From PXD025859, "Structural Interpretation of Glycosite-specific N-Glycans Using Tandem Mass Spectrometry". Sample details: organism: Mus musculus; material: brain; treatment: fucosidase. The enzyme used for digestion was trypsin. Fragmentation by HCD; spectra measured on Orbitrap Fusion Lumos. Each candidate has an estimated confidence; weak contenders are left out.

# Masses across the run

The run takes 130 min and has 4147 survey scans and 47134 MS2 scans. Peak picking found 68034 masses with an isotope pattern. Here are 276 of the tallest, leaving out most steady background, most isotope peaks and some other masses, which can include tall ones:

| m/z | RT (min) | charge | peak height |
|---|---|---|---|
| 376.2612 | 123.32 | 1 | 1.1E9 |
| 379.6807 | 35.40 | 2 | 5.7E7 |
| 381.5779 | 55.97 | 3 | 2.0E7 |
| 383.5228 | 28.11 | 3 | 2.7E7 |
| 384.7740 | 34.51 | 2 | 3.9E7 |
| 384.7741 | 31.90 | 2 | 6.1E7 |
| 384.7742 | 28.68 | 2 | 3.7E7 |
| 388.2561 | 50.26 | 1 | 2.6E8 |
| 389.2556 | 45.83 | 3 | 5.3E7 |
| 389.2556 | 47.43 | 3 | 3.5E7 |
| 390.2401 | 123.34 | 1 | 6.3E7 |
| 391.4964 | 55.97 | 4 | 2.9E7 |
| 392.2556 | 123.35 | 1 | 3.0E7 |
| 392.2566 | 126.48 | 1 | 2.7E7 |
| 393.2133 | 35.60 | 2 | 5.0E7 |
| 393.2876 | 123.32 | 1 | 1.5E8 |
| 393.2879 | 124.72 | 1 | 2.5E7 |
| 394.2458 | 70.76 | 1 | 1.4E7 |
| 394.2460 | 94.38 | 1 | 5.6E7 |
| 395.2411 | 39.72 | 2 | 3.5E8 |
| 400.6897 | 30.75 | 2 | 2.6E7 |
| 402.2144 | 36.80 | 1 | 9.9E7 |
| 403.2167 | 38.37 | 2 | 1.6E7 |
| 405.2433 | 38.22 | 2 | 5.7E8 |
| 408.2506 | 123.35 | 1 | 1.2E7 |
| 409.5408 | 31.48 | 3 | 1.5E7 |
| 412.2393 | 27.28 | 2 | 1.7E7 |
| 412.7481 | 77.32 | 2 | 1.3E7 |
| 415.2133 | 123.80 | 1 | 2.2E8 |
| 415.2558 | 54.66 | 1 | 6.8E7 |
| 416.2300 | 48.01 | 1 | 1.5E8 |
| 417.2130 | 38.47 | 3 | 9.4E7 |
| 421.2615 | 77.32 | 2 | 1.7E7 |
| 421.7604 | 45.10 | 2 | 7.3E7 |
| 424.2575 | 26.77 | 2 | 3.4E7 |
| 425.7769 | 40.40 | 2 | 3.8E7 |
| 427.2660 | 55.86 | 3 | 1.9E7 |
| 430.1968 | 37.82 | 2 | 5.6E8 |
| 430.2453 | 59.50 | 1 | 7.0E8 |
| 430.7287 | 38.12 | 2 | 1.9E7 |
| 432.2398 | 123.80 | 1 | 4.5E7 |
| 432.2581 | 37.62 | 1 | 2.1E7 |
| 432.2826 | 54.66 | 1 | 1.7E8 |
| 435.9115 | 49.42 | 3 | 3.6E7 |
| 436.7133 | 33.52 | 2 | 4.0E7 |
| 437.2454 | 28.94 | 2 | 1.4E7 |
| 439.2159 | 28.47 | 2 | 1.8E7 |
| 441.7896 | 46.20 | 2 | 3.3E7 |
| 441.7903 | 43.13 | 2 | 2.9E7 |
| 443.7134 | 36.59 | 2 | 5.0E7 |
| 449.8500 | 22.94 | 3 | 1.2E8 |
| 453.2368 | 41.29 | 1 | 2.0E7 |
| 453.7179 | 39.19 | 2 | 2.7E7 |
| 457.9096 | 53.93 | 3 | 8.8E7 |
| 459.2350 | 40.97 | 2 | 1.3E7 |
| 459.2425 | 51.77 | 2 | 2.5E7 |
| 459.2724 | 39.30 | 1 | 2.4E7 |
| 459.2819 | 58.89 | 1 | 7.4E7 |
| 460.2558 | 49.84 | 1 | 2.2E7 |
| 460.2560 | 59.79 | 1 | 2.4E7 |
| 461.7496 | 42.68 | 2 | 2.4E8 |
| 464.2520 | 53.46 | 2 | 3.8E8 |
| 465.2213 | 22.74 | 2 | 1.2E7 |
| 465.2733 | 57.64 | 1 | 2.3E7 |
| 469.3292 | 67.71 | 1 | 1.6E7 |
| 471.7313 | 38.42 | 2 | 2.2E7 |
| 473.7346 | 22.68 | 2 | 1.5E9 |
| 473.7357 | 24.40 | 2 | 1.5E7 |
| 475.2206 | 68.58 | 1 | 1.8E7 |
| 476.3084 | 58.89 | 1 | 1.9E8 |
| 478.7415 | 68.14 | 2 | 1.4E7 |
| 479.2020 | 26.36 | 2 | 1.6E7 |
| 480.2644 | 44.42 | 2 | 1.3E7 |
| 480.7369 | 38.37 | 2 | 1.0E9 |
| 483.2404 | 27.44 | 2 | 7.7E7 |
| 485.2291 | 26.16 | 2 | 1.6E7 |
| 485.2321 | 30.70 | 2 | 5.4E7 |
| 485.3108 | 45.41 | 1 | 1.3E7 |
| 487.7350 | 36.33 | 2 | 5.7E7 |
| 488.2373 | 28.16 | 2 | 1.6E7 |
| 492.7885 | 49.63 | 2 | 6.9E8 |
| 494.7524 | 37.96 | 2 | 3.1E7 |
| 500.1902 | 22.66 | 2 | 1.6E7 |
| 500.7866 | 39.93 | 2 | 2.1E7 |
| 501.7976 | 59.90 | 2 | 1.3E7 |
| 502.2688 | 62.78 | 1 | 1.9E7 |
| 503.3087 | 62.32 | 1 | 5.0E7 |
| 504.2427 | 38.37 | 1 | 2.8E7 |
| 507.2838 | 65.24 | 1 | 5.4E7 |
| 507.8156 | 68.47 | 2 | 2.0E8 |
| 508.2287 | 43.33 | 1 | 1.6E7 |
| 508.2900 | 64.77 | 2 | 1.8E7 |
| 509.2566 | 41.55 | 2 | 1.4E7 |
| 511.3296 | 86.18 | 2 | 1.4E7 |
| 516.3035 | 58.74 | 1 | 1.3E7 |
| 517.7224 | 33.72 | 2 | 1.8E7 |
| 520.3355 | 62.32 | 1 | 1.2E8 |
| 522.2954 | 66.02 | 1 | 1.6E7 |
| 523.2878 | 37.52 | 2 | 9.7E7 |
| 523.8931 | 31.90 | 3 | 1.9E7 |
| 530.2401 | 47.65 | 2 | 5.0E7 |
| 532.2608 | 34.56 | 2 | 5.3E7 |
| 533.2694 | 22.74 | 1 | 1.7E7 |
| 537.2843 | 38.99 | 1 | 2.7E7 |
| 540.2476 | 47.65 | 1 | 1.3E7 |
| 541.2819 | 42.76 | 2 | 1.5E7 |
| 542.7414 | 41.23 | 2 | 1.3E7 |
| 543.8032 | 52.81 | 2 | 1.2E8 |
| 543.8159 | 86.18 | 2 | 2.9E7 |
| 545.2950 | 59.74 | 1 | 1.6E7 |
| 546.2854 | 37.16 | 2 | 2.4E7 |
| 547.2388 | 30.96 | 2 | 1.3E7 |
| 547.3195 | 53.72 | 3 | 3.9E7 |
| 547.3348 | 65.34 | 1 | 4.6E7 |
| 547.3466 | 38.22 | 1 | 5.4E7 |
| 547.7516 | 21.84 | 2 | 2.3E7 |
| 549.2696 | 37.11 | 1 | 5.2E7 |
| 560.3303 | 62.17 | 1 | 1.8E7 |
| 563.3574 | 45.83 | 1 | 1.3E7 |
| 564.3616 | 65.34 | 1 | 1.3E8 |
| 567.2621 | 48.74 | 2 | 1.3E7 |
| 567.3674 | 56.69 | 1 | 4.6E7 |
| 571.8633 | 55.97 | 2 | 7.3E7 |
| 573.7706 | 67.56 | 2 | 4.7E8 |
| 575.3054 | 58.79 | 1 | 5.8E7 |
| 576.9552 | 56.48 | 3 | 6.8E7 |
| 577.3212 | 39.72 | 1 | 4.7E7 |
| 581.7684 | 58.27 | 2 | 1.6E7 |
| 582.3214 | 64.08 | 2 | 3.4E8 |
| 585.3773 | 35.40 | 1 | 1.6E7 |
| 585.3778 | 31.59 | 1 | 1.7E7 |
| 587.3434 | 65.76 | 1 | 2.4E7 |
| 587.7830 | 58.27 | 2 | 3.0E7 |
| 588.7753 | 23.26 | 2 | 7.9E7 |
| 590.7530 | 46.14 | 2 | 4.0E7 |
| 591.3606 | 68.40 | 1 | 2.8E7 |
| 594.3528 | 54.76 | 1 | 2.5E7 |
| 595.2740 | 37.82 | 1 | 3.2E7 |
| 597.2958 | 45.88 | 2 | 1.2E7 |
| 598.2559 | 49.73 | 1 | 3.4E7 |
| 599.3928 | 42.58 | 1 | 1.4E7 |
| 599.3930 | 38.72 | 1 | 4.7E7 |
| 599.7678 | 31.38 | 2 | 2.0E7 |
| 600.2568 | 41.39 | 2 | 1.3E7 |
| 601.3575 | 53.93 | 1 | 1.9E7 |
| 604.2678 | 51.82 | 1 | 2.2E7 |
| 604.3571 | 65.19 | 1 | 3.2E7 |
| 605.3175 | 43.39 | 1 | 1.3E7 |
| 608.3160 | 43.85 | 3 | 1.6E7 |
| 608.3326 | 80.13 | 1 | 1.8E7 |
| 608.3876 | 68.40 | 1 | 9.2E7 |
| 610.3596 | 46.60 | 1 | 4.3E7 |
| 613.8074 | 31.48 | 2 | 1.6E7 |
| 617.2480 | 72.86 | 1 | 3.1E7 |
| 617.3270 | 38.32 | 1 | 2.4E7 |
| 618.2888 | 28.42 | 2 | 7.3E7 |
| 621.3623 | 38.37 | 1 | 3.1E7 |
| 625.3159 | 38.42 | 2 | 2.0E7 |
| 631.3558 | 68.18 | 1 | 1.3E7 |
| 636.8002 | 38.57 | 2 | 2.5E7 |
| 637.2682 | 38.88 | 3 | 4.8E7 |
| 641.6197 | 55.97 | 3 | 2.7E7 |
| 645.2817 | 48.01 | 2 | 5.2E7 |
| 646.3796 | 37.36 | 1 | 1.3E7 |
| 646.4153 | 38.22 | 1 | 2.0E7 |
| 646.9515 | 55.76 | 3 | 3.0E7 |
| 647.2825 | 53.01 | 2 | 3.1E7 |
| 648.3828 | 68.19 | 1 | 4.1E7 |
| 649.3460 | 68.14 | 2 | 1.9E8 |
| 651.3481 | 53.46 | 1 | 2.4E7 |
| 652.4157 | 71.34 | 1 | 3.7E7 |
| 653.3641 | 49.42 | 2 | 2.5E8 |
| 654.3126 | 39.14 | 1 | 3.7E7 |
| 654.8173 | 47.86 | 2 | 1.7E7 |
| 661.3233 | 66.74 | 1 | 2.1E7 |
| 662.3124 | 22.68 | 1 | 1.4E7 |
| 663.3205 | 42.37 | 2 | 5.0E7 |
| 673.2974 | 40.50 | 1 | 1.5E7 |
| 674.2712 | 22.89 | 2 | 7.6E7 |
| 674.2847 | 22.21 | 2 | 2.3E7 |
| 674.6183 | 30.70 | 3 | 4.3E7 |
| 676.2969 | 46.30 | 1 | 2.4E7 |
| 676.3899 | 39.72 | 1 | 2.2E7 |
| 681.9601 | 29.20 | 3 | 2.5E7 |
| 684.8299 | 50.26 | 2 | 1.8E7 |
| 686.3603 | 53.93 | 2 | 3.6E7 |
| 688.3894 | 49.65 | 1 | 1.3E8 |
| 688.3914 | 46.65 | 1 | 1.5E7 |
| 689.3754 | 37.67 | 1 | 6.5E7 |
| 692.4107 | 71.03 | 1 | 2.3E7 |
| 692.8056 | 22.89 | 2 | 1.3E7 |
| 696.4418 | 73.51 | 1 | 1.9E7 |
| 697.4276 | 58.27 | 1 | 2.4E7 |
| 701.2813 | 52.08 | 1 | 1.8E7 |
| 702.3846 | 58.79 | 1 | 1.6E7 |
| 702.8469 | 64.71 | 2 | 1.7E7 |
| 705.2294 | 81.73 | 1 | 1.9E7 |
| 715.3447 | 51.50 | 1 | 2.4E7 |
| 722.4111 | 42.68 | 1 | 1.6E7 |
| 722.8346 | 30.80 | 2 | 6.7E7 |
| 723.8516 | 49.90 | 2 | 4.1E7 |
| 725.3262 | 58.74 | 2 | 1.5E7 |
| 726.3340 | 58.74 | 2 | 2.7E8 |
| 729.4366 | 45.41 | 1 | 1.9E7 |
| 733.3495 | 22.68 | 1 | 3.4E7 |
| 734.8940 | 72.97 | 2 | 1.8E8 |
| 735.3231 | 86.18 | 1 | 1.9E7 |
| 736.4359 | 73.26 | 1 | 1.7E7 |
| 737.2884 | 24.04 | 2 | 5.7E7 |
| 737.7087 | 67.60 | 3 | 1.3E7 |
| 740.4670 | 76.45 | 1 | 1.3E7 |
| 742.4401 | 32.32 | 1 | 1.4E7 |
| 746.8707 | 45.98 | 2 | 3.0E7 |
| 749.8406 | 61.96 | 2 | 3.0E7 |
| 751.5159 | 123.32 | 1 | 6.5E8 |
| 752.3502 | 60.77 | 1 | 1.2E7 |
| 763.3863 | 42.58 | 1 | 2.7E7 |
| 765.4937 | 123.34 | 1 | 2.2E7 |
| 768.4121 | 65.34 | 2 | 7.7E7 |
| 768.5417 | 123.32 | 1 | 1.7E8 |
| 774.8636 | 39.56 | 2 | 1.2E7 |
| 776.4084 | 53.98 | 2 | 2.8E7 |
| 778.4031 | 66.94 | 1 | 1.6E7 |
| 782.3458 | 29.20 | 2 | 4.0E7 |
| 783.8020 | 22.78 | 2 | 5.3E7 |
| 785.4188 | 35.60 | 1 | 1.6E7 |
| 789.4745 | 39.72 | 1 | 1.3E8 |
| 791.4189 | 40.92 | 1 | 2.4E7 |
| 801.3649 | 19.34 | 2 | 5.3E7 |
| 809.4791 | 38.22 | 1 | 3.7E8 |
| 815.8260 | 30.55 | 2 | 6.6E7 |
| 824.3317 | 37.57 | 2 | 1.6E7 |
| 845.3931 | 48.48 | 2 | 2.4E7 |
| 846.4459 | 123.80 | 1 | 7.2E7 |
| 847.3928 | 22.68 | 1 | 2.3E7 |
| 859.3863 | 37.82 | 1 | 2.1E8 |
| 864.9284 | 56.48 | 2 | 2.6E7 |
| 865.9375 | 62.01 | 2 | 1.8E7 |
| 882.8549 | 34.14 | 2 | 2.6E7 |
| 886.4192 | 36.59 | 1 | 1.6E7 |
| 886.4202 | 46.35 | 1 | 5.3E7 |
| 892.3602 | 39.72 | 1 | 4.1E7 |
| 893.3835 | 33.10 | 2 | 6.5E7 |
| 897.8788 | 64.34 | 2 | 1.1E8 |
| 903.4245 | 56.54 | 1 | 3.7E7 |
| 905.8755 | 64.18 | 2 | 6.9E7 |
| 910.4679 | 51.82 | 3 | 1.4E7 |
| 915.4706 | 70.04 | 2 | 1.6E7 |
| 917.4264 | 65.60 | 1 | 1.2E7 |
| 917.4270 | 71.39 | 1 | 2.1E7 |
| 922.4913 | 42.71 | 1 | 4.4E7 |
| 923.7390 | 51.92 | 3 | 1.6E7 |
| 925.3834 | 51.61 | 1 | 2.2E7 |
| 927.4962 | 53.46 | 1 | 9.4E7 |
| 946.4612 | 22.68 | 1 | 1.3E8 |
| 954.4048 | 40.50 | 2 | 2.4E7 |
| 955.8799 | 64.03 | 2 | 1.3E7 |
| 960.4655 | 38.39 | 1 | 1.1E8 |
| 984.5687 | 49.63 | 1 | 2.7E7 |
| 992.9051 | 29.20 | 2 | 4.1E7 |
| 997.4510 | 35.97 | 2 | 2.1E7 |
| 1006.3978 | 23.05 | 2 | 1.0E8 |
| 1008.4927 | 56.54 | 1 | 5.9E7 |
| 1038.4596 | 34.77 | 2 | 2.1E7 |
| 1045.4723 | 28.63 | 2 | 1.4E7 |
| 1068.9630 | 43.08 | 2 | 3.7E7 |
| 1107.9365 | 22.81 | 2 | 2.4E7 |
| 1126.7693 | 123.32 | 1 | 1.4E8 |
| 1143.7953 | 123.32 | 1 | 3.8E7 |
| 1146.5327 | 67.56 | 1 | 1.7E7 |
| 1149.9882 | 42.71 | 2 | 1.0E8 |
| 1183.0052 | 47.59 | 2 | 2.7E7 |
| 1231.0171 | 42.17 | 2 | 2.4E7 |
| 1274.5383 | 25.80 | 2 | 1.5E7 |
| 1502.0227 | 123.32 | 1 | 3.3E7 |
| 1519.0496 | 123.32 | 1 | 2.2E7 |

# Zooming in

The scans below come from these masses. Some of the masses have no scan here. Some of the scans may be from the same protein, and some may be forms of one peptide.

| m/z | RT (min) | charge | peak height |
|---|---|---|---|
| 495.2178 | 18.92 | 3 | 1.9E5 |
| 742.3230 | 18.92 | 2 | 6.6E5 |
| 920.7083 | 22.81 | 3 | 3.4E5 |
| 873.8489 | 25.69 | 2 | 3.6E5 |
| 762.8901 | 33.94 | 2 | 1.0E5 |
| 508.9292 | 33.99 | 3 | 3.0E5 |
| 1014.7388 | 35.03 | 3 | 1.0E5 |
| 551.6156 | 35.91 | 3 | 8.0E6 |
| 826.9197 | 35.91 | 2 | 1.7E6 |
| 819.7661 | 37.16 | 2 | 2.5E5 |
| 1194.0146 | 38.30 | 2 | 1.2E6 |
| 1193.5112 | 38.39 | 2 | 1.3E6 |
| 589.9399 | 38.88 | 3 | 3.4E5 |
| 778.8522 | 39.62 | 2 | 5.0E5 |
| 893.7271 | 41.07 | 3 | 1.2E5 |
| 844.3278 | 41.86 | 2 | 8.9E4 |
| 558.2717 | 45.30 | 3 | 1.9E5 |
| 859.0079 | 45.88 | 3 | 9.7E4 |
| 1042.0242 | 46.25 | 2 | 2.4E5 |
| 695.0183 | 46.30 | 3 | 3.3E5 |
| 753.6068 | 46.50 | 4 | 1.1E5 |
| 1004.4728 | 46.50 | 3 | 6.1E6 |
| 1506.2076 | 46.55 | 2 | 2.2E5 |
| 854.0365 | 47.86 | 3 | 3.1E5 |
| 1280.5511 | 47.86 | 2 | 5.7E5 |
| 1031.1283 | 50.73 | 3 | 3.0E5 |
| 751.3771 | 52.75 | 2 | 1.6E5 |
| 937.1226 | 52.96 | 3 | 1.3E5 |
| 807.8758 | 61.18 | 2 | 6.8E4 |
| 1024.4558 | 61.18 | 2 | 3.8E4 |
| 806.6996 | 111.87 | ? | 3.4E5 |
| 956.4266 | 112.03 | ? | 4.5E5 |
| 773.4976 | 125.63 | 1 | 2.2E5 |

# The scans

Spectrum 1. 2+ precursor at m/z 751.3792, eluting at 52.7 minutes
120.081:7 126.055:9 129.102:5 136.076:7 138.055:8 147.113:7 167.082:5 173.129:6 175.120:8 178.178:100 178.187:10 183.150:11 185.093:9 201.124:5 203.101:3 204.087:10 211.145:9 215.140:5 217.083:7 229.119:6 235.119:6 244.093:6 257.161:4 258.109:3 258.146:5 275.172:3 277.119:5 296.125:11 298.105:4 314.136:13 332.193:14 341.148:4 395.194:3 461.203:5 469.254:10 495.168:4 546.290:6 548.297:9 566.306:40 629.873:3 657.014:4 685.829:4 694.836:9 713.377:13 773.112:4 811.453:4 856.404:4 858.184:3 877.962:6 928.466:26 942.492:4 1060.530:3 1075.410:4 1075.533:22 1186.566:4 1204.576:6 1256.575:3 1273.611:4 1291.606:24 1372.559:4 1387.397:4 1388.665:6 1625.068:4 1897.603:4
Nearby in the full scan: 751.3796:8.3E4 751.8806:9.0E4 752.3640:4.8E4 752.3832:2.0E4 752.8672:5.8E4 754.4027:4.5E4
First choice: LPSEFSQFPHGQK
Estimated confidence: 99%
Identified fragments: 147.113 (y_1) | 275.172 (y_2) | 332.193 (y_3) | 469.254 (y_4) | 566.306 (y_5) | 713.377 (y_6) | 928.466 (y_8) | 1075.533 (y_9) | 1204.576 (y_10) | 1291.606 (y_11) | 1388.665 (y_12) | 694.836 (y_12^2) | 211.145 (b_2) | 129.102 (y_1-H2O) | 257.161 (y_2-H2O) | 258.146 (y_2-NH3) | 1186.566 (y_10-H2O) | 1273.611 (y_11-H2O) | 685.829 (y_12-H2O^2) | 183.150 (a_2) | 296.125 (PSE-H2O internal) | 314.136 (PSE internal) | 461.203 (PSEF internal) | 120.081 (immonium F)

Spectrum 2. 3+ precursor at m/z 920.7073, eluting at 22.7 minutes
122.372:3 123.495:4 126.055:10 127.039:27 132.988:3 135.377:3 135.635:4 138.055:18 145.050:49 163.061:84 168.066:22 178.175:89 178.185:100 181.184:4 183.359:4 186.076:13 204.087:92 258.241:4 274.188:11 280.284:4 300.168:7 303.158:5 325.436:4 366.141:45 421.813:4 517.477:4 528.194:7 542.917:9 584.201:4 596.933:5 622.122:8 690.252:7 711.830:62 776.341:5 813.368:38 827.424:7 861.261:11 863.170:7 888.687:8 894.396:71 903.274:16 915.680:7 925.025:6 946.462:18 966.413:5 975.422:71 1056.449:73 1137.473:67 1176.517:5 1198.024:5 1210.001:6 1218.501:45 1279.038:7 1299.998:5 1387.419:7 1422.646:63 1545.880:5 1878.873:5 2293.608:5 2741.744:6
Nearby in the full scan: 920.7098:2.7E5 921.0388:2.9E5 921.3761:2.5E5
First choice: unassigned

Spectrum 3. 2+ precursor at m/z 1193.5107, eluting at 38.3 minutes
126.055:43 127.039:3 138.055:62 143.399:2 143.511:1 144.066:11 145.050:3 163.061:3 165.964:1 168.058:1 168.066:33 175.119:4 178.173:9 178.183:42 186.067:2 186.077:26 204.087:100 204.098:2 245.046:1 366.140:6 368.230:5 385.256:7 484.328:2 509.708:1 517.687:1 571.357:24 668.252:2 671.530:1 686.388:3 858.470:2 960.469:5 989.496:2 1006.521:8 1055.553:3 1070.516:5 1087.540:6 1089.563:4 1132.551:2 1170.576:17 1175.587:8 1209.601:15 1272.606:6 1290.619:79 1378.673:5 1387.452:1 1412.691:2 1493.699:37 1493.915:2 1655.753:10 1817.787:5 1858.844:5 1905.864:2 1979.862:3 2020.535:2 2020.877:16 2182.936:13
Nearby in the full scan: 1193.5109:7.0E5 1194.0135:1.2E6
First choice: DN(+1298.48)ATDSVPLR
Estimated confidence: 90%
Identified fragments: 175.119 (y_1) | 385.256 (y_3) | 484.328 (y_4) | 571.357 (y_5) | 686.388 (y_6) | 858.470 (y_8) | 368.230 (y_3-NH3) | 138.055 (oxonium HexNAc fragment) | 144.066 (oxonium HexNAc fragment) | 168.066 (oxonium HexNAc-2H2O) | 186.077 (oxonium HexNAc-H2O) | 204.087 (oxonium HexNAc) | 366.140 (oxonium HexHexNAc) | 1087.540 (Y0) | 1290.619 (Y1) | 1493.699 (Y2) | 1655.753 (Y3) | 1979.862 (Y5)

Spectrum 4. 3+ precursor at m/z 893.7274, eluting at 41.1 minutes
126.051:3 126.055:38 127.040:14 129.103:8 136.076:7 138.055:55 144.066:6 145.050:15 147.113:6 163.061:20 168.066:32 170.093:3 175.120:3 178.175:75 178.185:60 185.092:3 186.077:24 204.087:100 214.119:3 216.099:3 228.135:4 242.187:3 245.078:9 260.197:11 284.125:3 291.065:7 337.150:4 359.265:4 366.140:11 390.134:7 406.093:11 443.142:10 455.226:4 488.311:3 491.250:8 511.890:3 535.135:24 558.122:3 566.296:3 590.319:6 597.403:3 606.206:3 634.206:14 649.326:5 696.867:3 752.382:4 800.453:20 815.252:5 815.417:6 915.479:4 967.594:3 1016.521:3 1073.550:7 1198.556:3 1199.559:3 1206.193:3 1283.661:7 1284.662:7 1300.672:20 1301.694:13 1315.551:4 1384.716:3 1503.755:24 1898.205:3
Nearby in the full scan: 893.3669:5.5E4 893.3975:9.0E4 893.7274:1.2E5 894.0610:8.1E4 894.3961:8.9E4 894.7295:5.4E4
First choice: LN(+1378.48)GTDPIVAADSK
Estimated confidence: 90%
Identified fragments: 147.113 (y_1) | 491.250 (y_5) | 590.319 (y_6) | 800.453 (y_8) | 915.479 (y_9) | 1016.521 (y_10) | 1073.550 (y_11) | 228.135 (b_2) | 129.103 (y_1-H2O) | 138.055 (oxonium HexNAc fragment) | 144.066 (oxonium HexNAc fragment) | 168.066 (oxonium HexNAc-2H2O) | 186.077 (oxonium HexNAc-H2O) | 204.087 (oxonium HexNAc) | 366.140 (oxonium HexHexNAc) | 752.382 (Y1^2) | 1300.672 (Y0) | 1503.755 (Y1)

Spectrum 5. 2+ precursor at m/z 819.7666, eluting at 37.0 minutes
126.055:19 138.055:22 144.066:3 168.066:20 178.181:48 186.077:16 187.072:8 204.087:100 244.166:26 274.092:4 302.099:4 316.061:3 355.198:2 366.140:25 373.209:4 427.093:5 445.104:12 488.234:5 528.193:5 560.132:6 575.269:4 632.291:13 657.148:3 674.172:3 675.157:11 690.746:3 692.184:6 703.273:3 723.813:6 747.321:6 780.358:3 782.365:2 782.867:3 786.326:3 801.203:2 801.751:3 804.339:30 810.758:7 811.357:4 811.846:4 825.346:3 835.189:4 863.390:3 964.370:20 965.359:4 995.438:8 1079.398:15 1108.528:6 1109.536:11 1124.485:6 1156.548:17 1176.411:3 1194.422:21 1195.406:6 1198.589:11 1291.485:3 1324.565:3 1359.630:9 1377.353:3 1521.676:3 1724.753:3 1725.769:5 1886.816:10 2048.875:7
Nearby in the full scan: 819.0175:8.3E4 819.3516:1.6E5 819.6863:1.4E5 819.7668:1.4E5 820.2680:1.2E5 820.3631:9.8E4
First choice: C(+39.99)DGEDDC(+57.02)GDGSDEPK
Estimated confidence: 75%
Identified fragments: 244.166 (y_2) | 373.209 (y_3) | 488.234 (y_4) | 575.269 (y_5) | 632.291 (y_6) | 747.321 (y_7) | 804.339 (y_8) | 964.370 (y_9) | 1079.398 (y_10) | 1194.422 (y_11) | 690.746 (y_13^2) | 316.061 (b_3) | 445.104 (b_4) | 560.132 (b_5) | 675.157 (b_6) | 835.189 (b_7) | 355.198 (y_3-H2O) | 786.326 (y_8-H2O) | 1176.411 (y_11-H2O) | 427.093 (b_4-H2O) | 657.148 (b_6-H2O) | 1377.353 (b_13-H2O) | 810.758 (precursor-H2O^2) | 302.099 (DGE internal)

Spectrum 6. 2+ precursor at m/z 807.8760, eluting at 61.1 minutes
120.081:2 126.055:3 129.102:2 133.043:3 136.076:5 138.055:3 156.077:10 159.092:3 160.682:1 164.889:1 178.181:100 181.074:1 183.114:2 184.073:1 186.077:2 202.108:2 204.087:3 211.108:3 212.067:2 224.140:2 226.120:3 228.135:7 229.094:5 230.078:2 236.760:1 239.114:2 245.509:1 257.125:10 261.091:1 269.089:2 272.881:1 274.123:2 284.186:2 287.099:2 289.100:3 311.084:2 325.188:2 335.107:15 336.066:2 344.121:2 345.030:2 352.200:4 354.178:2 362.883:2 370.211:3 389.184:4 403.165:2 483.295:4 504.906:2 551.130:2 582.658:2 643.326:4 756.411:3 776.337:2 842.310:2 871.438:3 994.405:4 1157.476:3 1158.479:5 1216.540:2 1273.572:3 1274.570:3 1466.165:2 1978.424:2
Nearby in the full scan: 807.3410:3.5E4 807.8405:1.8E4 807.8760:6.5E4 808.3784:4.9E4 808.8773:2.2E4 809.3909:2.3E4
First choice: INNGGC(+57.02)QDLC(+57.02)LLTH
Estimated confidence: 99%
Identified fragments: 156.077 (y_1) | 257.125 (y_2) | 370.211 (y_3) | 483.295 (y_4) | 643.326 (y_5) | 756.411 (y_6) | 871.438 (y_7) | 1216.540 (y_10) | 1273.572 (y_11) | 228.135 (b_2) | 239.114 (y_2-H2O) | 352.200 (y_3-H2O) | 211.108 (b_2-NH3) | 842.310 (b_8-NH3) | 229.094 (NGG internal) | 133.043 (immonium C(cam)) | 1274.570 (y_11 13C)

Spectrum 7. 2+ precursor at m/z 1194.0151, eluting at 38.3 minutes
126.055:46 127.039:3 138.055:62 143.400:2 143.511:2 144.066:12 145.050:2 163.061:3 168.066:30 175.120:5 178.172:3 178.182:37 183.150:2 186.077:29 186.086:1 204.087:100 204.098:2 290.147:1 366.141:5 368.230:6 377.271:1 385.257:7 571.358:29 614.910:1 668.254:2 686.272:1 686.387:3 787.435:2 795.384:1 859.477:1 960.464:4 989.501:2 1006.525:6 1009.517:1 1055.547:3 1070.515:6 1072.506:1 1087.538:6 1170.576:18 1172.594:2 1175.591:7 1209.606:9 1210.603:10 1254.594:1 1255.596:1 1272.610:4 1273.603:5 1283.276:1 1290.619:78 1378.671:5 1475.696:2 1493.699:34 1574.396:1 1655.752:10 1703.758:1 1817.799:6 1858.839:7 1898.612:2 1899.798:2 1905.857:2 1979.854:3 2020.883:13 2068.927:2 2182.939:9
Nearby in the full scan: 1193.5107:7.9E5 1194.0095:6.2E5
First choice: DN(+1298.48)ATDSVPLR selected as M+1
Estimated confidence: 90%
Identified fragments: 175.120 (y_1) | 385.257 (y_3) | 571.358 (y_5) | 686.387 (y_6) | 787.435 (y_7) | 368.230 (y_3-NH3) | 686.272 (b_7-NH3) | 138.055 (oxonium HexNAc fragment) | 144.066 (oxonium HexNAc fragment) | 168.066 (oxonium HexNAc-2H2O) | 186.077 (oxonium HexNAc-H2O) | 204.087 (oxonium HexNAc) | 366.141 (oxonium HexHexNAc) | 1087.538 (Y0) | 1290.619 (Y1) | 1493.699 (Y2) | 1655.752 (Y3) | 1817.799 (Y4) | 1979.854 (Y5)

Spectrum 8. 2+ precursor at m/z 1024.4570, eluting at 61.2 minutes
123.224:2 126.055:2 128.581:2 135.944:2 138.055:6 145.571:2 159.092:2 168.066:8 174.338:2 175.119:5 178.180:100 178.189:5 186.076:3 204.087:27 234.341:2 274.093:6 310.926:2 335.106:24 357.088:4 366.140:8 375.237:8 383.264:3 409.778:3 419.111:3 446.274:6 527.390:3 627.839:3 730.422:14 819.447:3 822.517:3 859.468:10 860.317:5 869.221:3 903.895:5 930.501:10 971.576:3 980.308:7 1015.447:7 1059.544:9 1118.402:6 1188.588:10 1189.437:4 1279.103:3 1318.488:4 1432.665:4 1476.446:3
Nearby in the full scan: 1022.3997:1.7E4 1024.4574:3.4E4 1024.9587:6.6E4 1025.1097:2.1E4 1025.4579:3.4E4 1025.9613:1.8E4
First choice: LEDEEDEEEAEGGGLASLR
Estimated confidence: 99%
Identified fragments: 175.119 (y_1) | 375.237 (y_3) | 446.274 (y_4) | 730.422 (y_8) | 859.468 (y_9) | 930.501 (y_10) | 1059.544 (y_11) | 1188.588 (y_12) | 1432.665 (y_14) | 860.317 (b_7) | 1118.402 (b_9) | 1189.437 (b_10) | 1318.488 (b_11) | 1015.447 (precursor-H2O^2)

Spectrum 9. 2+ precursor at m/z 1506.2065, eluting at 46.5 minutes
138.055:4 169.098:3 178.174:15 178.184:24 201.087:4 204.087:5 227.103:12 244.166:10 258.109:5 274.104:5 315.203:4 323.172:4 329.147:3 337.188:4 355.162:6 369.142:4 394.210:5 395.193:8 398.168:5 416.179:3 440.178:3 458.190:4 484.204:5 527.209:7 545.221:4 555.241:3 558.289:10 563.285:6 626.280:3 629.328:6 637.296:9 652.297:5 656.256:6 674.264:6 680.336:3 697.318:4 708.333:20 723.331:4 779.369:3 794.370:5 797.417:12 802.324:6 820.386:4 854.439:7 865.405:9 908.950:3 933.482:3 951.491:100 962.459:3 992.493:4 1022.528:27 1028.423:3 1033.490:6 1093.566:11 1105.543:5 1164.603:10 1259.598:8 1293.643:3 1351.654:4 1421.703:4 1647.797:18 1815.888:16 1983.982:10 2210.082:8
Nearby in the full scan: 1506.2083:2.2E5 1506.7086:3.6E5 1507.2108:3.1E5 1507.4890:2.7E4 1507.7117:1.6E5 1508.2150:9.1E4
First choice: SEGAAEEQPEPAPAPEQEAAAPGPAAGGEAPK
Estimated confidence: 99%
Identified fragments: 244.166 (y_2) | 315.203 (y_3) | 558.289 (y_6) | 629.328 (y_7) | 797.417 (y_9) | 854.439 (y_10) | 951.491 (y_11) | 1022.528 (y_12) | 1093.566 (y_13) | 1164.603 (y_14) | 1293.643 (y_15) | 1421.703 (y_16) | 1647.797 (y_18) | 1815.888 (y_20) | 1983.982 (y_22) | 992.493 (y_22^2) | 2210.082 (y_24) | 1105.543 (y_24^2) | 274.104 (b_3) | 416.179 (b_5) | 545.221 (b_6) | 674.264 (b_7) | 802.324 (b_8) | 1028.423 (b_10) | 933.482 (y_11-H2O) | 398.168 (b_5-H2O) | 527.209 (b_6-H2O) | 656.256 (b_7-H2O) | 169.098 (PA internal) | 201.087 (AE internal) | 227.103 (PE internal) | 258.109 (EQ internal) | 323.172 (APGP internal) | 329.147 (QEA internal) | 337.188 (PAPA internal) | 355.162 (EQP internal) | 394.210 (PGPAA internal) | 395.193 (PEPA internal) | 458.190 (AEEQ internal) | 484.204 (EEQP internal) | 555.241 (PEQEA internal) | 563.285 (PEPAPA internal) | 626.280 (PEQEAA internal) | 652.297 (PAPEQE internal)

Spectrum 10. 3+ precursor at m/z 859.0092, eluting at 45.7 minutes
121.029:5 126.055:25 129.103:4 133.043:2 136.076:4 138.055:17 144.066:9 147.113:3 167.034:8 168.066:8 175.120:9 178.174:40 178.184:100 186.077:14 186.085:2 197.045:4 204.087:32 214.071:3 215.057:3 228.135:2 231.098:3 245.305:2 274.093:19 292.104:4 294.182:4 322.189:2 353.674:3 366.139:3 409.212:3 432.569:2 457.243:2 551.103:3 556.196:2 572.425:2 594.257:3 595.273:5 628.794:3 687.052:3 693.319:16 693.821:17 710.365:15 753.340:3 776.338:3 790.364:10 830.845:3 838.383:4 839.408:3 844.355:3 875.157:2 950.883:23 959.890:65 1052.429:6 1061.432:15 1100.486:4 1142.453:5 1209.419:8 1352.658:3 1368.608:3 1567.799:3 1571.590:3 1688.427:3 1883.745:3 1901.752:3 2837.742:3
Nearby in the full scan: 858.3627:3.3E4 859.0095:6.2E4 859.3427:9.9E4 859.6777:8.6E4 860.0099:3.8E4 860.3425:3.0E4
First choice: EEC(+57.02)DERT(+656.23)C(+57.02)EPYQFR
Estimated confidence: 90%
Identified fragments: 175.120 (y_1) | 322.189 (y_2) | 710.365 (y_5) | 839.408 (y_6) | 1100.486 (y_8) | 628.794 (y_9^2) | 693.319 (y_10^2) | 830.845 (y_12^2) | 1209.419 (b_9) | 1368.608 (y_10-NH3) | 231.098 (a_2) | 138.055 (oxonium HexNAc fragment) | 144.066 (oxonium HexNAc fragment) | 168.066 (oxonium HexNAc-2H2O) | 186.077 (oxonium HexNAc-H2O) | 204.087 (oxonium HexNAc) | 274.093 (oxonium NeuAc-H2O) | 292.104 (oxonium NeuAc) | 366.139 (oxonium HexHexNAc) | 959.890 (Y0^2) | 1061.432 (Y1^2) | 133.043 (immonium C(cam)) | 136.076 (immonium Y) | 693.821 (y_10^2 13C)

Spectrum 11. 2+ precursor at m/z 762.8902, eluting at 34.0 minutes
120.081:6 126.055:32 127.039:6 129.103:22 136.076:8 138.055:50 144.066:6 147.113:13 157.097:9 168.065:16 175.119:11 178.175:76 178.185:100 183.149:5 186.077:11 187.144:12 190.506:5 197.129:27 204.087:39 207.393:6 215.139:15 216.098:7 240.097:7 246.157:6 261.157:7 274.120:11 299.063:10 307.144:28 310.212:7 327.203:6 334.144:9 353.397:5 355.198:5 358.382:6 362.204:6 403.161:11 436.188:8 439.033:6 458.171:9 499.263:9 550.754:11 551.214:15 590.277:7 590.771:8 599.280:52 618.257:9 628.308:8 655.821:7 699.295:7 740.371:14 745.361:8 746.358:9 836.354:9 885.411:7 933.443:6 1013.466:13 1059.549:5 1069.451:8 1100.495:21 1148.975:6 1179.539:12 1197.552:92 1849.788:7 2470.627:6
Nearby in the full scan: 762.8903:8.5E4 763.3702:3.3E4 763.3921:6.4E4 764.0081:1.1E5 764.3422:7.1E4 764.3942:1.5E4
First choice: ITIPSQEQEHSQK
Estimated confidence: 99%
Identified fragments: 147.113 (y_1) | 362.204 (y_3) | 499.263 (y_4) | 628.308 (y_5) | 885.411 (y_7) | 1013.466 (y_8) | 1100.495 (y_9) | 550.754 (y_9^2) | 1197.552 (y_10) | 599.280 (y_10^2) | 655.821 (y_11^2) | 215.139 (b_2) | 129.103 (y_1-H2O) | 1179.539 (y_10-H2O) | 590.277 (y_10-H2O^2) | 590.771 (y_10-NH3^2) | 197.129 (b_2-H2O) | 310.212 (b_3-H2O) | 187.144 (a_2) | 699.295 (PSQEQE internal)

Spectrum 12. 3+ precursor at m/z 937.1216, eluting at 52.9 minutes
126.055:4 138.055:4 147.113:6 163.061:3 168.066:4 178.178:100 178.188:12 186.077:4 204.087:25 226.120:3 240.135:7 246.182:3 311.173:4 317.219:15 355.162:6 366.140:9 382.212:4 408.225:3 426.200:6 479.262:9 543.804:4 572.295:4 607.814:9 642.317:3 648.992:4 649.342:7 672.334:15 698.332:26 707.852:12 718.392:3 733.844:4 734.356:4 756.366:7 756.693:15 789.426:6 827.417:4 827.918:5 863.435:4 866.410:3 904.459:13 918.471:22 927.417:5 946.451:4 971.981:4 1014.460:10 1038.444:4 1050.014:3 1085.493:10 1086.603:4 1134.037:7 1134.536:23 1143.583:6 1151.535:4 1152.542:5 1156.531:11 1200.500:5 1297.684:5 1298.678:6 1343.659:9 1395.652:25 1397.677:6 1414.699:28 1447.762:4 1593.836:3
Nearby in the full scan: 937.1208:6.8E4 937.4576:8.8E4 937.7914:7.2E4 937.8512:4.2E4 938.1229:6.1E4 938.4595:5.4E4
First choice: APAPAAPAAAEPQAEAPAAAASSEQS(+79.97)VAVK
Estimated confidence: 65%
Alternative assignments: APAPAAPAAAEPQAEAPAAAASS(+79.97)EQSVAVK (30%)
These differ only in where the modification sits.
Identified fragments (first sequence): 147.113 (y_1) | 246.182 (y_2) | 317.219 (y_3) | 927.417 (y_8) | 1014.460 (y_9) | 1085.493 (y_10) | 1156.531 (y_11) | 1395.652 (y_14) | 698.332 (y_14^2) | 733.844 (y_15^2) | 946.451 (y_19^2) | 240.135 (b_3) | 408.225 (b_5) | 479.262 (b_6) | 718.392 (b_9) | 789.426 (b_10) | 918.471 (b_11) | 1143.583 (b_13) | 1343.659 (b_15) | 1414.699 (b_16) | 1297.684 (y_14-H3PO4) | 649.342 (y_14-H3PO4^2) | 1397.677 (b_16-NH3) | 904.459 (precursor-H3PO4^3) | 226.120 (PQ internal) | 311.173 (APAA internal) | 355.162 (EPQ internal) | 382.212 (PAAAA internal) | 426.200 (AEPQ internal) | 1298.678 (y_14-H3PO4 13C)

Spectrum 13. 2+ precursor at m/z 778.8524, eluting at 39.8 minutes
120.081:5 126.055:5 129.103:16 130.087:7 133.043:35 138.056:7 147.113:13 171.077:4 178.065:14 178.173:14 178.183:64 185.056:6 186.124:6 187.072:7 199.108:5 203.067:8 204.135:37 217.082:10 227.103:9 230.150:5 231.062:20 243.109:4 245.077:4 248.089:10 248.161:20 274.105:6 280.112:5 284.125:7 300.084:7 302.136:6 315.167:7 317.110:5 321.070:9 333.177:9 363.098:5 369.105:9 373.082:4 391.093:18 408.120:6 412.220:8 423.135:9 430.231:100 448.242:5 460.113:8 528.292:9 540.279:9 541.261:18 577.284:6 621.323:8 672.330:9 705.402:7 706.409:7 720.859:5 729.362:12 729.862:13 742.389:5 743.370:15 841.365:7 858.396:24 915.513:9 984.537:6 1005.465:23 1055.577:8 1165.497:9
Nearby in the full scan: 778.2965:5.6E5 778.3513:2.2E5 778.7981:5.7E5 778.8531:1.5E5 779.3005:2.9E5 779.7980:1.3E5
First choice: TDGEAS(+79.97)PLKEAETK selected as M+1
Estimated confidence: 99%
Identified fragments: 147.113 (y_1) | 248.161 (y_2) | 448.242 (y_4) | 577.284 (y_5) | 915.513 (y_8) | 217.082 (b_2) | 274.105 (b_3) | 129.103 (y_1-H2O) | 130.087 (y_1-NH3) | 230.150 (y_2-H2O) | 430.231 (y_4-H2O) | 984.537 (y_9-H3PO4) | 1055.577 (y_10-H3PO4) | 528.292 (y_10-H3PO4^2) | 621.323 (y_12-H3PO4^2) | 541.261 (b_11-H3PO4^2) | 729.362 (precursor-H3PO4^2) | 284.125 (AET-H2O internal) | 302.136 (AET internal) | 729.862 (precursor-H3PO4^2 13C)

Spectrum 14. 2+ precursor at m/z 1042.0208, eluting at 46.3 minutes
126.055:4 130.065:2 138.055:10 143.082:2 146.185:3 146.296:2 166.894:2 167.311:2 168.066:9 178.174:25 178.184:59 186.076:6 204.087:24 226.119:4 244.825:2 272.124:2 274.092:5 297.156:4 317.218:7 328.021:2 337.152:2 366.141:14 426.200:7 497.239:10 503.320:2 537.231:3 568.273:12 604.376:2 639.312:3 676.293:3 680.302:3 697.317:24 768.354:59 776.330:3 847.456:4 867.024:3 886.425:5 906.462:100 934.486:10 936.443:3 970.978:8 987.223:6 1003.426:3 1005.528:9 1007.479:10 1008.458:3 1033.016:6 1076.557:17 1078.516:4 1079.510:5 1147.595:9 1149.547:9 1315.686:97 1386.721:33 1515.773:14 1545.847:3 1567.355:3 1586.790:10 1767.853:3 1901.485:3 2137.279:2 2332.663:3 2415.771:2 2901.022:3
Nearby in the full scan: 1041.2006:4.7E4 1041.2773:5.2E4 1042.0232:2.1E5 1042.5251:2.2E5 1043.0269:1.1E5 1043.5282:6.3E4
First choice: AAEPQAEAPAAAASSEQSVAVK
Estimated confidence: 99%
Identified fragments: 317.218 (y_3) | 503.320 (y_5) | 847.456 (y_8) | 934.486 (y_9) | 1005.528 (y_10) | 1076.557 (y_11) | 1147.595 (y_12) | 1315.686 (y_14) | 1386.721 (y_15) | 1515.773 (y_16) | 1586.790 (y_17) | 906.462 (y_19^2) | 970.978 (y_20^2) | 143.082 (b_2) | 272.124 (b_3) | 497.239 (b_5) | 568.273 (b_6) | 697.317 (b_7) | 768.354 (b_8) | 936.443 (b_10) | 1007.479 (b_11) | 1078.516 (b_12) | 1149.547 (b_13) | 1033.016 (precursor-H2O^2) | 226.119 (PQ internal) | 297.156 (PQA internal) | 426.200 (AEPQ internal) | 1079.510 (b_12 13C)

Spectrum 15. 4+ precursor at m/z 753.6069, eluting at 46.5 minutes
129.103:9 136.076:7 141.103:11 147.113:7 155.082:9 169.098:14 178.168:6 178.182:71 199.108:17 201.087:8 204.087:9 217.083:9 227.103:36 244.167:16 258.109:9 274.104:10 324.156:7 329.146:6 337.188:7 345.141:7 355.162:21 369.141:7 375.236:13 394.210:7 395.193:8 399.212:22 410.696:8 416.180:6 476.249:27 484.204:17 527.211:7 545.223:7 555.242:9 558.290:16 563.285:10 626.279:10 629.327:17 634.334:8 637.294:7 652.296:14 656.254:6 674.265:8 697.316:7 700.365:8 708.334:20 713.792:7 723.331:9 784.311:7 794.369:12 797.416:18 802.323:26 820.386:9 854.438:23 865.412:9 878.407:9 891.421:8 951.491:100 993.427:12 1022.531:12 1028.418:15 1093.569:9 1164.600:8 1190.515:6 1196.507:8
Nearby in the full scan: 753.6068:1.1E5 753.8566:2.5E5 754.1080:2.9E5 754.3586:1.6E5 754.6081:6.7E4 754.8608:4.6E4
The same neutral mass as scan 9, at another charge and at about the same time. The peaks in common include scan 9's y_6, y_7, y_9, y_10, y_11, y_12, y_13 and y_14.
First choice: SEGAAEEQPEPAPAPEQEAAAPGPAAGGEAPK
Estimated confidence: 99%
Identified fragments: 147.113 (y_1) | 244.167 (y_2) | 558.290 (y_6) | 629.327 (y_7) | 700.365 (y_8) | 797.416 (y_9) | 399.212 (y_9^2) | 854.438 (y_10) | 951.491 (y_11) | 476.249 (y_11^2) | 1022.531 (y_12) | 1093.569 (y_13) | 1164.600 (y_14) | 217.083 (b_2) | 274.104 (b_3) | 345.141 (b_4) | 416.180 (b_5) | 545.223 (b_6) | 674.265 (b_7) | 802.323 (b_8) | 1028.418 (b_10) | 1196.507 (b_12) | 129.103 (y_1-H2O) | 527.211 (b_6-H2O) | 656.254 (b_7-H2O) | 784.311 (b_8-H2O) | 141.103 (PA-CO internal) | 155.082 (PG internal) | 169.098 (PA internal) | 199.108 (PE-CO internal) | 201.087 (AE internal) | 227.103 (PE internal) | 258.109 (EQ internal) | 324.156 (PEP internal) | 329.146 (QEA internal) | 337.188 (PAPA internal) | 355.162 (EQP internal) | 394.210 (PGPAA internal) | 395.193 (PEPA internal) | 484.204 (EEQP internal) | 555.242 (PEQEA internal) | 563.285 (PEPAPA internal) | 626.279 (PEQEAA internal) | 652.296 (PAPEQE internal)

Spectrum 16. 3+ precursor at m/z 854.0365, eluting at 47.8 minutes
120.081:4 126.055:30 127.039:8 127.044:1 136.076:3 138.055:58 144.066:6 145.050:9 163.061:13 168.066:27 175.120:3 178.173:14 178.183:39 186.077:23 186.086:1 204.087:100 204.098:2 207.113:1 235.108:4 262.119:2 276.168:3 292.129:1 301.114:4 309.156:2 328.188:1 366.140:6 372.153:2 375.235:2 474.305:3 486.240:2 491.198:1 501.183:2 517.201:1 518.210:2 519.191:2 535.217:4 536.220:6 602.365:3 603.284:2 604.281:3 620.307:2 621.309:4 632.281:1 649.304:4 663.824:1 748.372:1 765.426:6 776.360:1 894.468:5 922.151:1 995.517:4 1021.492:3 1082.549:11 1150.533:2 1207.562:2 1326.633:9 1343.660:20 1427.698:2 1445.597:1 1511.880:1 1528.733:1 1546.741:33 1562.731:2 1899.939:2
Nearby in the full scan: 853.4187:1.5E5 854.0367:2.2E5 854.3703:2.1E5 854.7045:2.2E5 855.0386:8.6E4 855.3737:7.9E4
First choice: FN(+1216.42)STEYQVVTR
Estimated confidence: 90%
Identified fragments: 175.120 (y_1) | 276.168 (y_2) | 375.235 (y_3) | 474.305 (y_4) | 602.365 (y_5) | 765.426 (y_6) | 894.468 (y_7) | 995.517 (y_8) | 1082.549 (y_9) | 262.119 (b_2) | 138.055 (oxonium HexNAc fragment) | 144.066 (oxonium HexNAc fragment) | 168.066 (oxonium HexNAc-2H2O) | 186.077 (oxonium HexNAc-H2O) | 204.087 (oxonium HexNAc) | 366.140 (oxonium HexHexNAc) | 1343.660 (Y0) | 1546.741 (Y1) | 292.129 (YQ internal) | 120.081 (immonium F) | 136.076 (immonium Y)

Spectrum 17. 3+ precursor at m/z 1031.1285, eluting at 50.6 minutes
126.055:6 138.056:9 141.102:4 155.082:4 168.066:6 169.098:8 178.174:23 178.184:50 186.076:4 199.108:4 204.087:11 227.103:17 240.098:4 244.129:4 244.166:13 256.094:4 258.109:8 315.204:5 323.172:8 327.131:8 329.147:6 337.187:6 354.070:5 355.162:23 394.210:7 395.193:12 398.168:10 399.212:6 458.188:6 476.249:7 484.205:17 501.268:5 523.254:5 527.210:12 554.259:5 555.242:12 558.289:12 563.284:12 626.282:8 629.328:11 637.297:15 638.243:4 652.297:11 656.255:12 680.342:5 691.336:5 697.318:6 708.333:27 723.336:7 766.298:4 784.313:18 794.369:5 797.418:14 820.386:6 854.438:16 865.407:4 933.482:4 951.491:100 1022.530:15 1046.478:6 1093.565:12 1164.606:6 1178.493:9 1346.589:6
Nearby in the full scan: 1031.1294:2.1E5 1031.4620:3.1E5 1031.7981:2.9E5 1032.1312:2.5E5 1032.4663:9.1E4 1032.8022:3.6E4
Compared with scan 15, this peptide measures about 79.97 Da heavier. Recurring here: scan 15's y_9, y_9^2, y_10, y_11, y_11^2, y_12, y_13 and y_14. Shifted by that mass: that scan's b_3 to 354.070.
First choice: S(+79.97)EGAAEEQPEPAPAPEQEAAAPGPAAGGEAPK
Estimated confidence: 98%
Identified fragments: 244.166 (y_2) | 315.204 (y_3) | 501.268 (y_5) | 558.289 (y_6) | 629.328 (y_7) | 797.418 (y_9) | 399.212 (y_9^2) | 854.438 (y_10) | 951.491 (y_11) | 476.249 (y_11^2) | 1022.530 (y_12) | 1093.565 (y_13) | 1164.606 (y_14) | 354.070 (b_3) | 933.482 (y_11-H2O) | 256.094 (b_3-H3PO4) | 327.131 (b_4-H3PO4) | 398.168 (b_5-H3PO4) | 527.210 (b_6-H3PO4) | 656.255 (b_7-H3PO4) | 784.313 (b_8-H3PO4) | 1178.493 (b_12-H3PO4) | 1346.589 (b_14-H3PO4) | 141.102 (PA-CO internal) | 155.082 (PG internal) | 169.098 (PA internal) | 199.108 (PE-CO internal) | 227.103 (PE internal) | 240.098 (EQ-H2O internal) | 258.109 (EQ internal) | 323.172 (APGP internal) | 329.147 (QEA internal) | 337.187 (PAPA internal) | 355.162 (EQP internal) | 394.210 (PGPAA internal) | 395.193 (PEPA internal) | 458.188 (AEEQ internal) | 484.205 (EEQP internal) | 523.254 (PAPEQ internal) | 555.242 (PEQEA internal) | 563.284 (PEPAPA internal) | 626.282 (PEQEAA internal) | 652.297 (PAPEQE internal)

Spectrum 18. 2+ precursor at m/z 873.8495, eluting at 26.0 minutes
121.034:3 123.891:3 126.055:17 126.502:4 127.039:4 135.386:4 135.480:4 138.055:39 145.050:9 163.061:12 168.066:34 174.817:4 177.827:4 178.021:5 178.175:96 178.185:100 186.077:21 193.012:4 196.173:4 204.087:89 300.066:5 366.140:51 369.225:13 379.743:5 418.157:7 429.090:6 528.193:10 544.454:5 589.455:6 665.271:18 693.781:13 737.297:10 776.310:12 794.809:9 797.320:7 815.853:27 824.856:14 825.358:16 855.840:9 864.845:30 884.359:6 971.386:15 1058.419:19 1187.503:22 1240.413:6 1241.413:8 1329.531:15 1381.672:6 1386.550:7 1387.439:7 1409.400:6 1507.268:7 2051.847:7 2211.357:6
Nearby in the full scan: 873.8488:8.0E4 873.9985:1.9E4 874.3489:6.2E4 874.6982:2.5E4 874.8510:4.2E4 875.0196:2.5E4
First choice: ASDSGPSSSSSSSSS(+79.97)PPR
Estimated confidence: 70%
Alternative assignments: ASDSGPSSSSSSSS(+79.97)SPPR (15%); ASDSGPSSSSSSS(+79.97)SSPPR (10%)
These differ only in where the modification sits.
Identified fragments (first sequence): 369.225 (y_3) | 797.320 (y_7) | 884.359 (y_8) | 971.386 (y_9) | 1058.419 (y_10) | 1329.531 (y_13) | 665.271 (y_13^2) | 1386.550 (y_14) | 693.781 (y_14^2) | 737.297 (y_15^2) | 794.809 (y_16^2) | 418.157 (b_5) | 776.310 (b_9) | 824.856 (precursor-H3PO4^2) | 864.845 (precursor-H2O^2) | 825.358 (precursor-H3PO4^2 13C)

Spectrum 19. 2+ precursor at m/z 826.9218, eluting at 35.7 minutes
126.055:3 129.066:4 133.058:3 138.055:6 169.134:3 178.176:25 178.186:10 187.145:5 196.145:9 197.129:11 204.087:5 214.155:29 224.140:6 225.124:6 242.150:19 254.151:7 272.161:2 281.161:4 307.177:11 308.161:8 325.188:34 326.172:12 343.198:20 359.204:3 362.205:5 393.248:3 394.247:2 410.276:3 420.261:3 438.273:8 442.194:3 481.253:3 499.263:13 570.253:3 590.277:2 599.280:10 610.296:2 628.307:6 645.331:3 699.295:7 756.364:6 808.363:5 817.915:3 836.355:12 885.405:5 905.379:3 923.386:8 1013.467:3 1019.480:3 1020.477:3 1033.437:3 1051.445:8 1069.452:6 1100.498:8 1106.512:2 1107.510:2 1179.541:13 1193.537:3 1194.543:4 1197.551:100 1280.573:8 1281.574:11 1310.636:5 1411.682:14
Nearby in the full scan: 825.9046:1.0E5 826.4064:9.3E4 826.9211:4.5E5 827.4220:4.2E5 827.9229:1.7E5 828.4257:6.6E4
Compared with scan 11, this peptide measures about 128.06 Da heavier. The peaks in common include that scan's y_3, y_4, y_5, y_7, y_8, y_9, y_10 and y_10^2. Shifted by that mass: scan 11's b_2 to 343.198 (b_3 here).
First choice: QITIPSQEQEHSQK
Estimated confidence: 99%
Identified fragments: 362.205 (y_3) | 499.263 (y_4) | 628.307 (y_5) | 756.364 (y_6) | 885.405 (y_7) | 1013.467 (y_8) | 1100.498 (y_9) | 1197.551 (y_10) | 599.280 (y_10^2) | 1310.636 (y_11) | 1411.682 (y_12) | 242.150 (b_2) | 343.198 (b_3) | 481.253 (y_4-H2O) | 610.296 (y_5-H2O) | 1179.541 (y_10-H2O) | 590.277 (y_10-H2O^2) | 224.140 (b_2-H2O) | 225.124 (b_2-NH3) | 325.188 (b_3-H2O) | 326.172 (b_3-NH3) | 438.273 (b_4-H2O) | 214.155 (a_2) | 817.915 (precursor-H2O^2) | 442.194 (PSQE internal) | 570.253 (PSQEQ internal) | 699.295 (PSQEQE internal)

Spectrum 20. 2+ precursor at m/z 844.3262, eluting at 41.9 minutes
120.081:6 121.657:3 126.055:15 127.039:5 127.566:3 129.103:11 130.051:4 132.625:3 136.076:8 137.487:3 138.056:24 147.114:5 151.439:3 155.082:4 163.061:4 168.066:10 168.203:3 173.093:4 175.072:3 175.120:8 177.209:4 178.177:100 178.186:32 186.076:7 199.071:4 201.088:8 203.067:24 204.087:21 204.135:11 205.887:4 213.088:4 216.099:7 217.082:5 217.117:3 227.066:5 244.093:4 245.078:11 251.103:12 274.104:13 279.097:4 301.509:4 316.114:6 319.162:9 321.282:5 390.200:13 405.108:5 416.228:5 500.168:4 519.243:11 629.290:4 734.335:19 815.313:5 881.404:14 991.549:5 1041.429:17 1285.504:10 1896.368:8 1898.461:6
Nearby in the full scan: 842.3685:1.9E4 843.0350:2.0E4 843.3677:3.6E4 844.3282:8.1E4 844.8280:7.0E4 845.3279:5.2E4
First choice: SDAEDEC(+57.02)FSQEADGK
Estimated confidence: 99%
Identified fragments: 147.114 (y_1) | 204.135 (y_2) | 319.162 (y_3) | 390.200 (y_4) | 519.243 (y_5) | 734.335 (y_7) | 881.404 (y_8) | 1041.429 (y_9) | 1285.504 (y_11) | 203.067 (b_2) | 274.104 (b_3) | 129.103 (y_1-H2O) | 629.290 (y_6-H2O) | 500.168 (b_5-H2O) | 175.072 (a_2) | 244.093 (ADG internal) | 316.114 (DAE internal) | 405.108 (DEC(+57.02) internal) | 120.081 (immonium F)

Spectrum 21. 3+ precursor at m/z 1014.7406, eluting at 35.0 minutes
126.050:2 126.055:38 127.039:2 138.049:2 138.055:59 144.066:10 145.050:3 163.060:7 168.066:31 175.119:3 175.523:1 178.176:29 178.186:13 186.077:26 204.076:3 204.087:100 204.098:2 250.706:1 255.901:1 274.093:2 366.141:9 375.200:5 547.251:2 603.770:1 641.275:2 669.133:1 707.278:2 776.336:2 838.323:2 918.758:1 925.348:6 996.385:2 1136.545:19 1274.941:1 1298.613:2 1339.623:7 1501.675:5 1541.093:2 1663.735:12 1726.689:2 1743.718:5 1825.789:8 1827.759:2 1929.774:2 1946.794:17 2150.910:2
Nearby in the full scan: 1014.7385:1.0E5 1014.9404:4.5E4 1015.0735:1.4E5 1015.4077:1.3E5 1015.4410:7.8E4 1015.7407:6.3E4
First choice: LTSC(+57.02)ATNASMC(+57.02)GDEAR carrying about 1298 Da of N-glycan of unsettled composition
Estimated confidence: 90%
Identified fragments: 175.119 (y_1) | 375.200 (y_3) | 547.251 (y_5) | 707.278 (y_6) | 838.323 (y_7) | 925.348 (y_8) | 996.385 (y_9) | 138.055 (oxonium HexNAc fragment) | 144.066 (oxonium HexNAc fragment) | 168.066 (oxonium HexNAc-2H2O) | 186.077 (oxonium HexNAc-H2O) | 204.087 (oxonium HexNAc) | 366.141 (oxonium HexHexNAc) | 1743.718 (Y0) | 1946.794 (Y1)

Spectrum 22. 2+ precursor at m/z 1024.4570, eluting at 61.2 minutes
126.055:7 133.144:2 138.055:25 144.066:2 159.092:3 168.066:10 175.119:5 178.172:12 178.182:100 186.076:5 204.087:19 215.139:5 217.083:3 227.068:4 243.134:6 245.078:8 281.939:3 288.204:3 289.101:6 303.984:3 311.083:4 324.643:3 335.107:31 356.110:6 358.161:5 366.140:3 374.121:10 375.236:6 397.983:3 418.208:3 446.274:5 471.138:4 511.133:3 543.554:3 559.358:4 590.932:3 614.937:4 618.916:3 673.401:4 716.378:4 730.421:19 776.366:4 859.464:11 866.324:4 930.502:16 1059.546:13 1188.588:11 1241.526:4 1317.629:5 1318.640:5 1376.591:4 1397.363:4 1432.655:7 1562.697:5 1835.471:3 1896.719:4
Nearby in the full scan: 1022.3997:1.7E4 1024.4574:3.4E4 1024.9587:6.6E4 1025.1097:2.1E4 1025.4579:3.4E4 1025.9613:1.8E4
Same precursor as scan 8 and at about the same time. Shared peaks include that scan's y_3, y_4, y_8, y_9, y_10, y_11, y_12 and y_14.
First choice: LEDEEDEEEAEGGGLASLR
Estimated confidence: 99%
Identified fragments: 175.119 (y_1) | 288.204 (y_2) | 375.236 (y_3) | 446.274 (y_4) | 559.358 (y_5) | 673.401 (y_7) | 730.421 (y_8) | 859.464 (y_9) | 930.502 (y_10) | 1059.546 (y_11) | 1188.588 (y_12) | 1317.629 (y_13) | 1432.655 (y_14) | 243.134 (b_2) | 358.161 (b_3) | 215.139 (a_2) | 356.110 (EDE-H2O internal) | 374.121 (EDE internal) | 1318.640 (y_13 13C)

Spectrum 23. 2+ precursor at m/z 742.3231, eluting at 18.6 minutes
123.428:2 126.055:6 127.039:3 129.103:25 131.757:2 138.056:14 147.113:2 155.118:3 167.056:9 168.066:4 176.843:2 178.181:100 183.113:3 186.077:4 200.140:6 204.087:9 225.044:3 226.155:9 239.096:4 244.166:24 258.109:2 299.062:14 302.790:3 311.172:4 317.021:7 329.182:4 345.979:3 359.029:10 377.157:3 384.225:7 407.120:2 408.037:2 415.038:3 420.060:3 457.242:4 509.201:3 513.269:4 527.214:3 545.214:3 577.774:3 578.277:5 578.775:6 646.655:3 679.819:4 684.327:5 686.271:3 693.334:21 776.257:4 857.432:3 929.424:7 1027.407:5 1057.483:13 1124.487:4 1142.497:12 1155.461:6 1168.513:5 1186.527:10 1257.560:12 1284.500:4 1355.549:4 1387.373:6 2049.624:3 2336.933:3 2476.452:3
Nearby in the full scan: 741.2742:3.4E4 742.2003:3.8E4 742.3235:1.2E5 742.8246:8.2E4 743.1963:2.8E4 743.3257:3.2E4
First choice: KAEGAGTEEEGT(+79.97)PK
Estimated confidence: 95%
Identified fragments: 147.113 (y_1) | 244.166 (y_2) | 1027.407 (y_9) | 1155.461 (y_11) | 1284.500 (y_12) | 1355.549 (y_13) | 200.140 (b_2) | 329.182 (b_3) | 457.242 (b_5) | 129.103 (y_1-H2O) | 226.155 (y_2-H2O) | 384.225 (y_4-H3PO4) | 513.269 (y_5-H3PO4) | 929.424 (y_9-H3PO4) | 1057.483 (y_11-H3PO4) | 1186.527 (y_12-H3PO4) | 1257.560 (y_13-H3PO4) | 183.113 (b_2-NH3) | 311.172 (b_3-H2O) | 1142.497 (b_12-H3PO4) | 693.334 (precursor-H3PO4^2) | 258.109 (AEG internal)

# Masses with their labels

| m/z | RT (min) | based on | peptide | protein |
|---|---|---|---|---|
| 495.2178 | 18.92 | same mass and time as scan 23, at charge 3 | KAEGAGTEEEGT(+79.97)PK | Basp1 |
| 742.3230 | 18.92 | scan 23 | KAEGAGTEEEGT(+79.97)PK | Basp1 |
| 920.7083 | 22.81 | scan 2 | unassigned | - |
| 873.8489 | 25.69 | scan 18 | ASDSGPSSSSSSSSS(+79.97)PPR (site uncertain) | Dbn1 |
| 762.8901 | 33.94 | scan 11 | ITIPSQEQEHSQK | SEMG1 |
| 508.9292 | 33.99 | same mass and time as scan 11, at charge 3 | ITIPSQEQEHSQK | SEMG1 |
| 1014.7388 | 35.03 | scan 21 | LTSC(+57.02)ATNASMC(+57.02)GDEAR with an N-glycan of about 1298 Da, composition not settled | Lrp1 |
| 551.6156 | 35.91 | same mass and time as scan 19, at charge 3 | QITIPSQEQEHSQK | SEMG1 |
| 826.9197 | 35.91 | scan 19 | QITIPSQEQEHSQK | SEMG1 |
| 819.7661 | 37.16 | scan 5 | C(+39.99)DGEDDC(+57.02)GDGSDEPK (uncertain) | Lrp1, if the peptide is right |
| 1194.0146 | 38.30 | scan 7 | DN(+1298.48)ATDSVPLR selected as M+1 | Lrp1 |
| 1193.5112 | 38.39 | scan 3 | DN(+1298.48)ATDSVPLR | Lrp1 |
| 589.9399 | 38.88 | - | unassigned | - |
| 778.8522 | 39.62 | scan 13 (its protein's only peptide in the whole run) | TDGEAS(+79.97)PLKEAETK selected as M+1 | Cacna1e (rests on one peptide) |
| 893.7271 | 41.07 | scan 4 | LN(+1378.48)GTDPIVAADSK | Lrp1 |
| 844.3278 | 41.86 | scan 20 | SDAEDEC(+57.02)FSQEADGK | Pi4ka |
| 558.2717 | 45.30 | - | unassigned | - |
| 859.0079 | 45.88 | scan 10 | EEC(+57.02)DERT(+656.23)C(+57.02)EPYQFR | Lrp1 |
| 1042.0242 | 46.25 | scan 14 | AAEPQAEAPAAAASSEQSVAVK | Basp1 |
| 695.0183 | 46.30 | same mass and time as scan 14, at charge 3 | AAEPQAEAPAAAASSEQSVAVK | Basp1 |
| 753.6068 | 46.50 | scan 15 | SEGAAEEQPEPAPAPEQEAAAPGPAAGGEAPK | Basp1 |
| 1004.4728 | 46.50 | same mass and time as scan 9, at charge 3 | SEGAAEEQPEPAPAPEQEAAAPGPAAGGEAPK | Basp1 |
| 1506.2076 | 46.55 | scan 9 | SEGAAEEQPEPAPAPEQEAAAPGPAAGGEAPK | Basp1 |
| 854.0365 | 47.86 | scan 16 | FN(+1216.42)STEYQVVTR | Lrp1 |
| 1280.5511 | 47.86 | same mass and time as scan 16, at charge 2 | FN(+1216.42)STEYQVVTR | Lrp1 |
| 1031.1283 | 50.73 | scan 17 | S(+79.97)EGAAEEQPEPAPAPEQEAAAPGPAAGGEAPK | Basp1 |
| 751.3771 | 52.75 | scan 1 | LPSEFSQFPHGQK | SEMG1 |
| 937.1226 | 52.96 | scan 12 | APAPAAPAAAEPQAEAPAAAASSEQS(+79.97)VAVK (site uncertain) | Basp1 |
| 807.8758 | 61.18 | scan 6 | INNGGC(+57.02)QDLC(+57.02)LLTH | Lrp1 |
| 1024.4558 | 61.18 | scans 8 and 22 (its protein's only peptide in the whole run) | LEDEEDEEEAEGGGLASLR | Gpr162 (rests on one peptide) |
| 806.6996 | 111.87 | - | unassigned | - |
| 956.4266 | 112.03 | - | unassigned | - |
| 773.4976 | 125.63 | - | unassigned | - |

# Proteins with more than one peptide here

- Scans 1, 11 and 19: 3 peptides of Semenogelin-1 (SEMG1, P04279, Homo sapiens). These scans cover residues 32-44 and 329-342 of its 462 residues.
- Scans 3, 4, 6, 7, 10, 16 and 21: 6 peptides of Prolow-density lipoprotein receptor-related protein 1 (Lrp1, Q91ZX7). These scans cover residues 446-456, 2127-2136, 2485-2498, 3530-3543, 3783-3798 and 4075-4087 of its 4545 residues. Scan 5 may belong here too.
- Scans 9, 12, 14, 15, 17 and 23: 4 peptides of Brain acid soluble protein 1 (Basp1, Q91XV3). These scans cover residues 25-38, 92-123 and 196-225 of its 226 residues.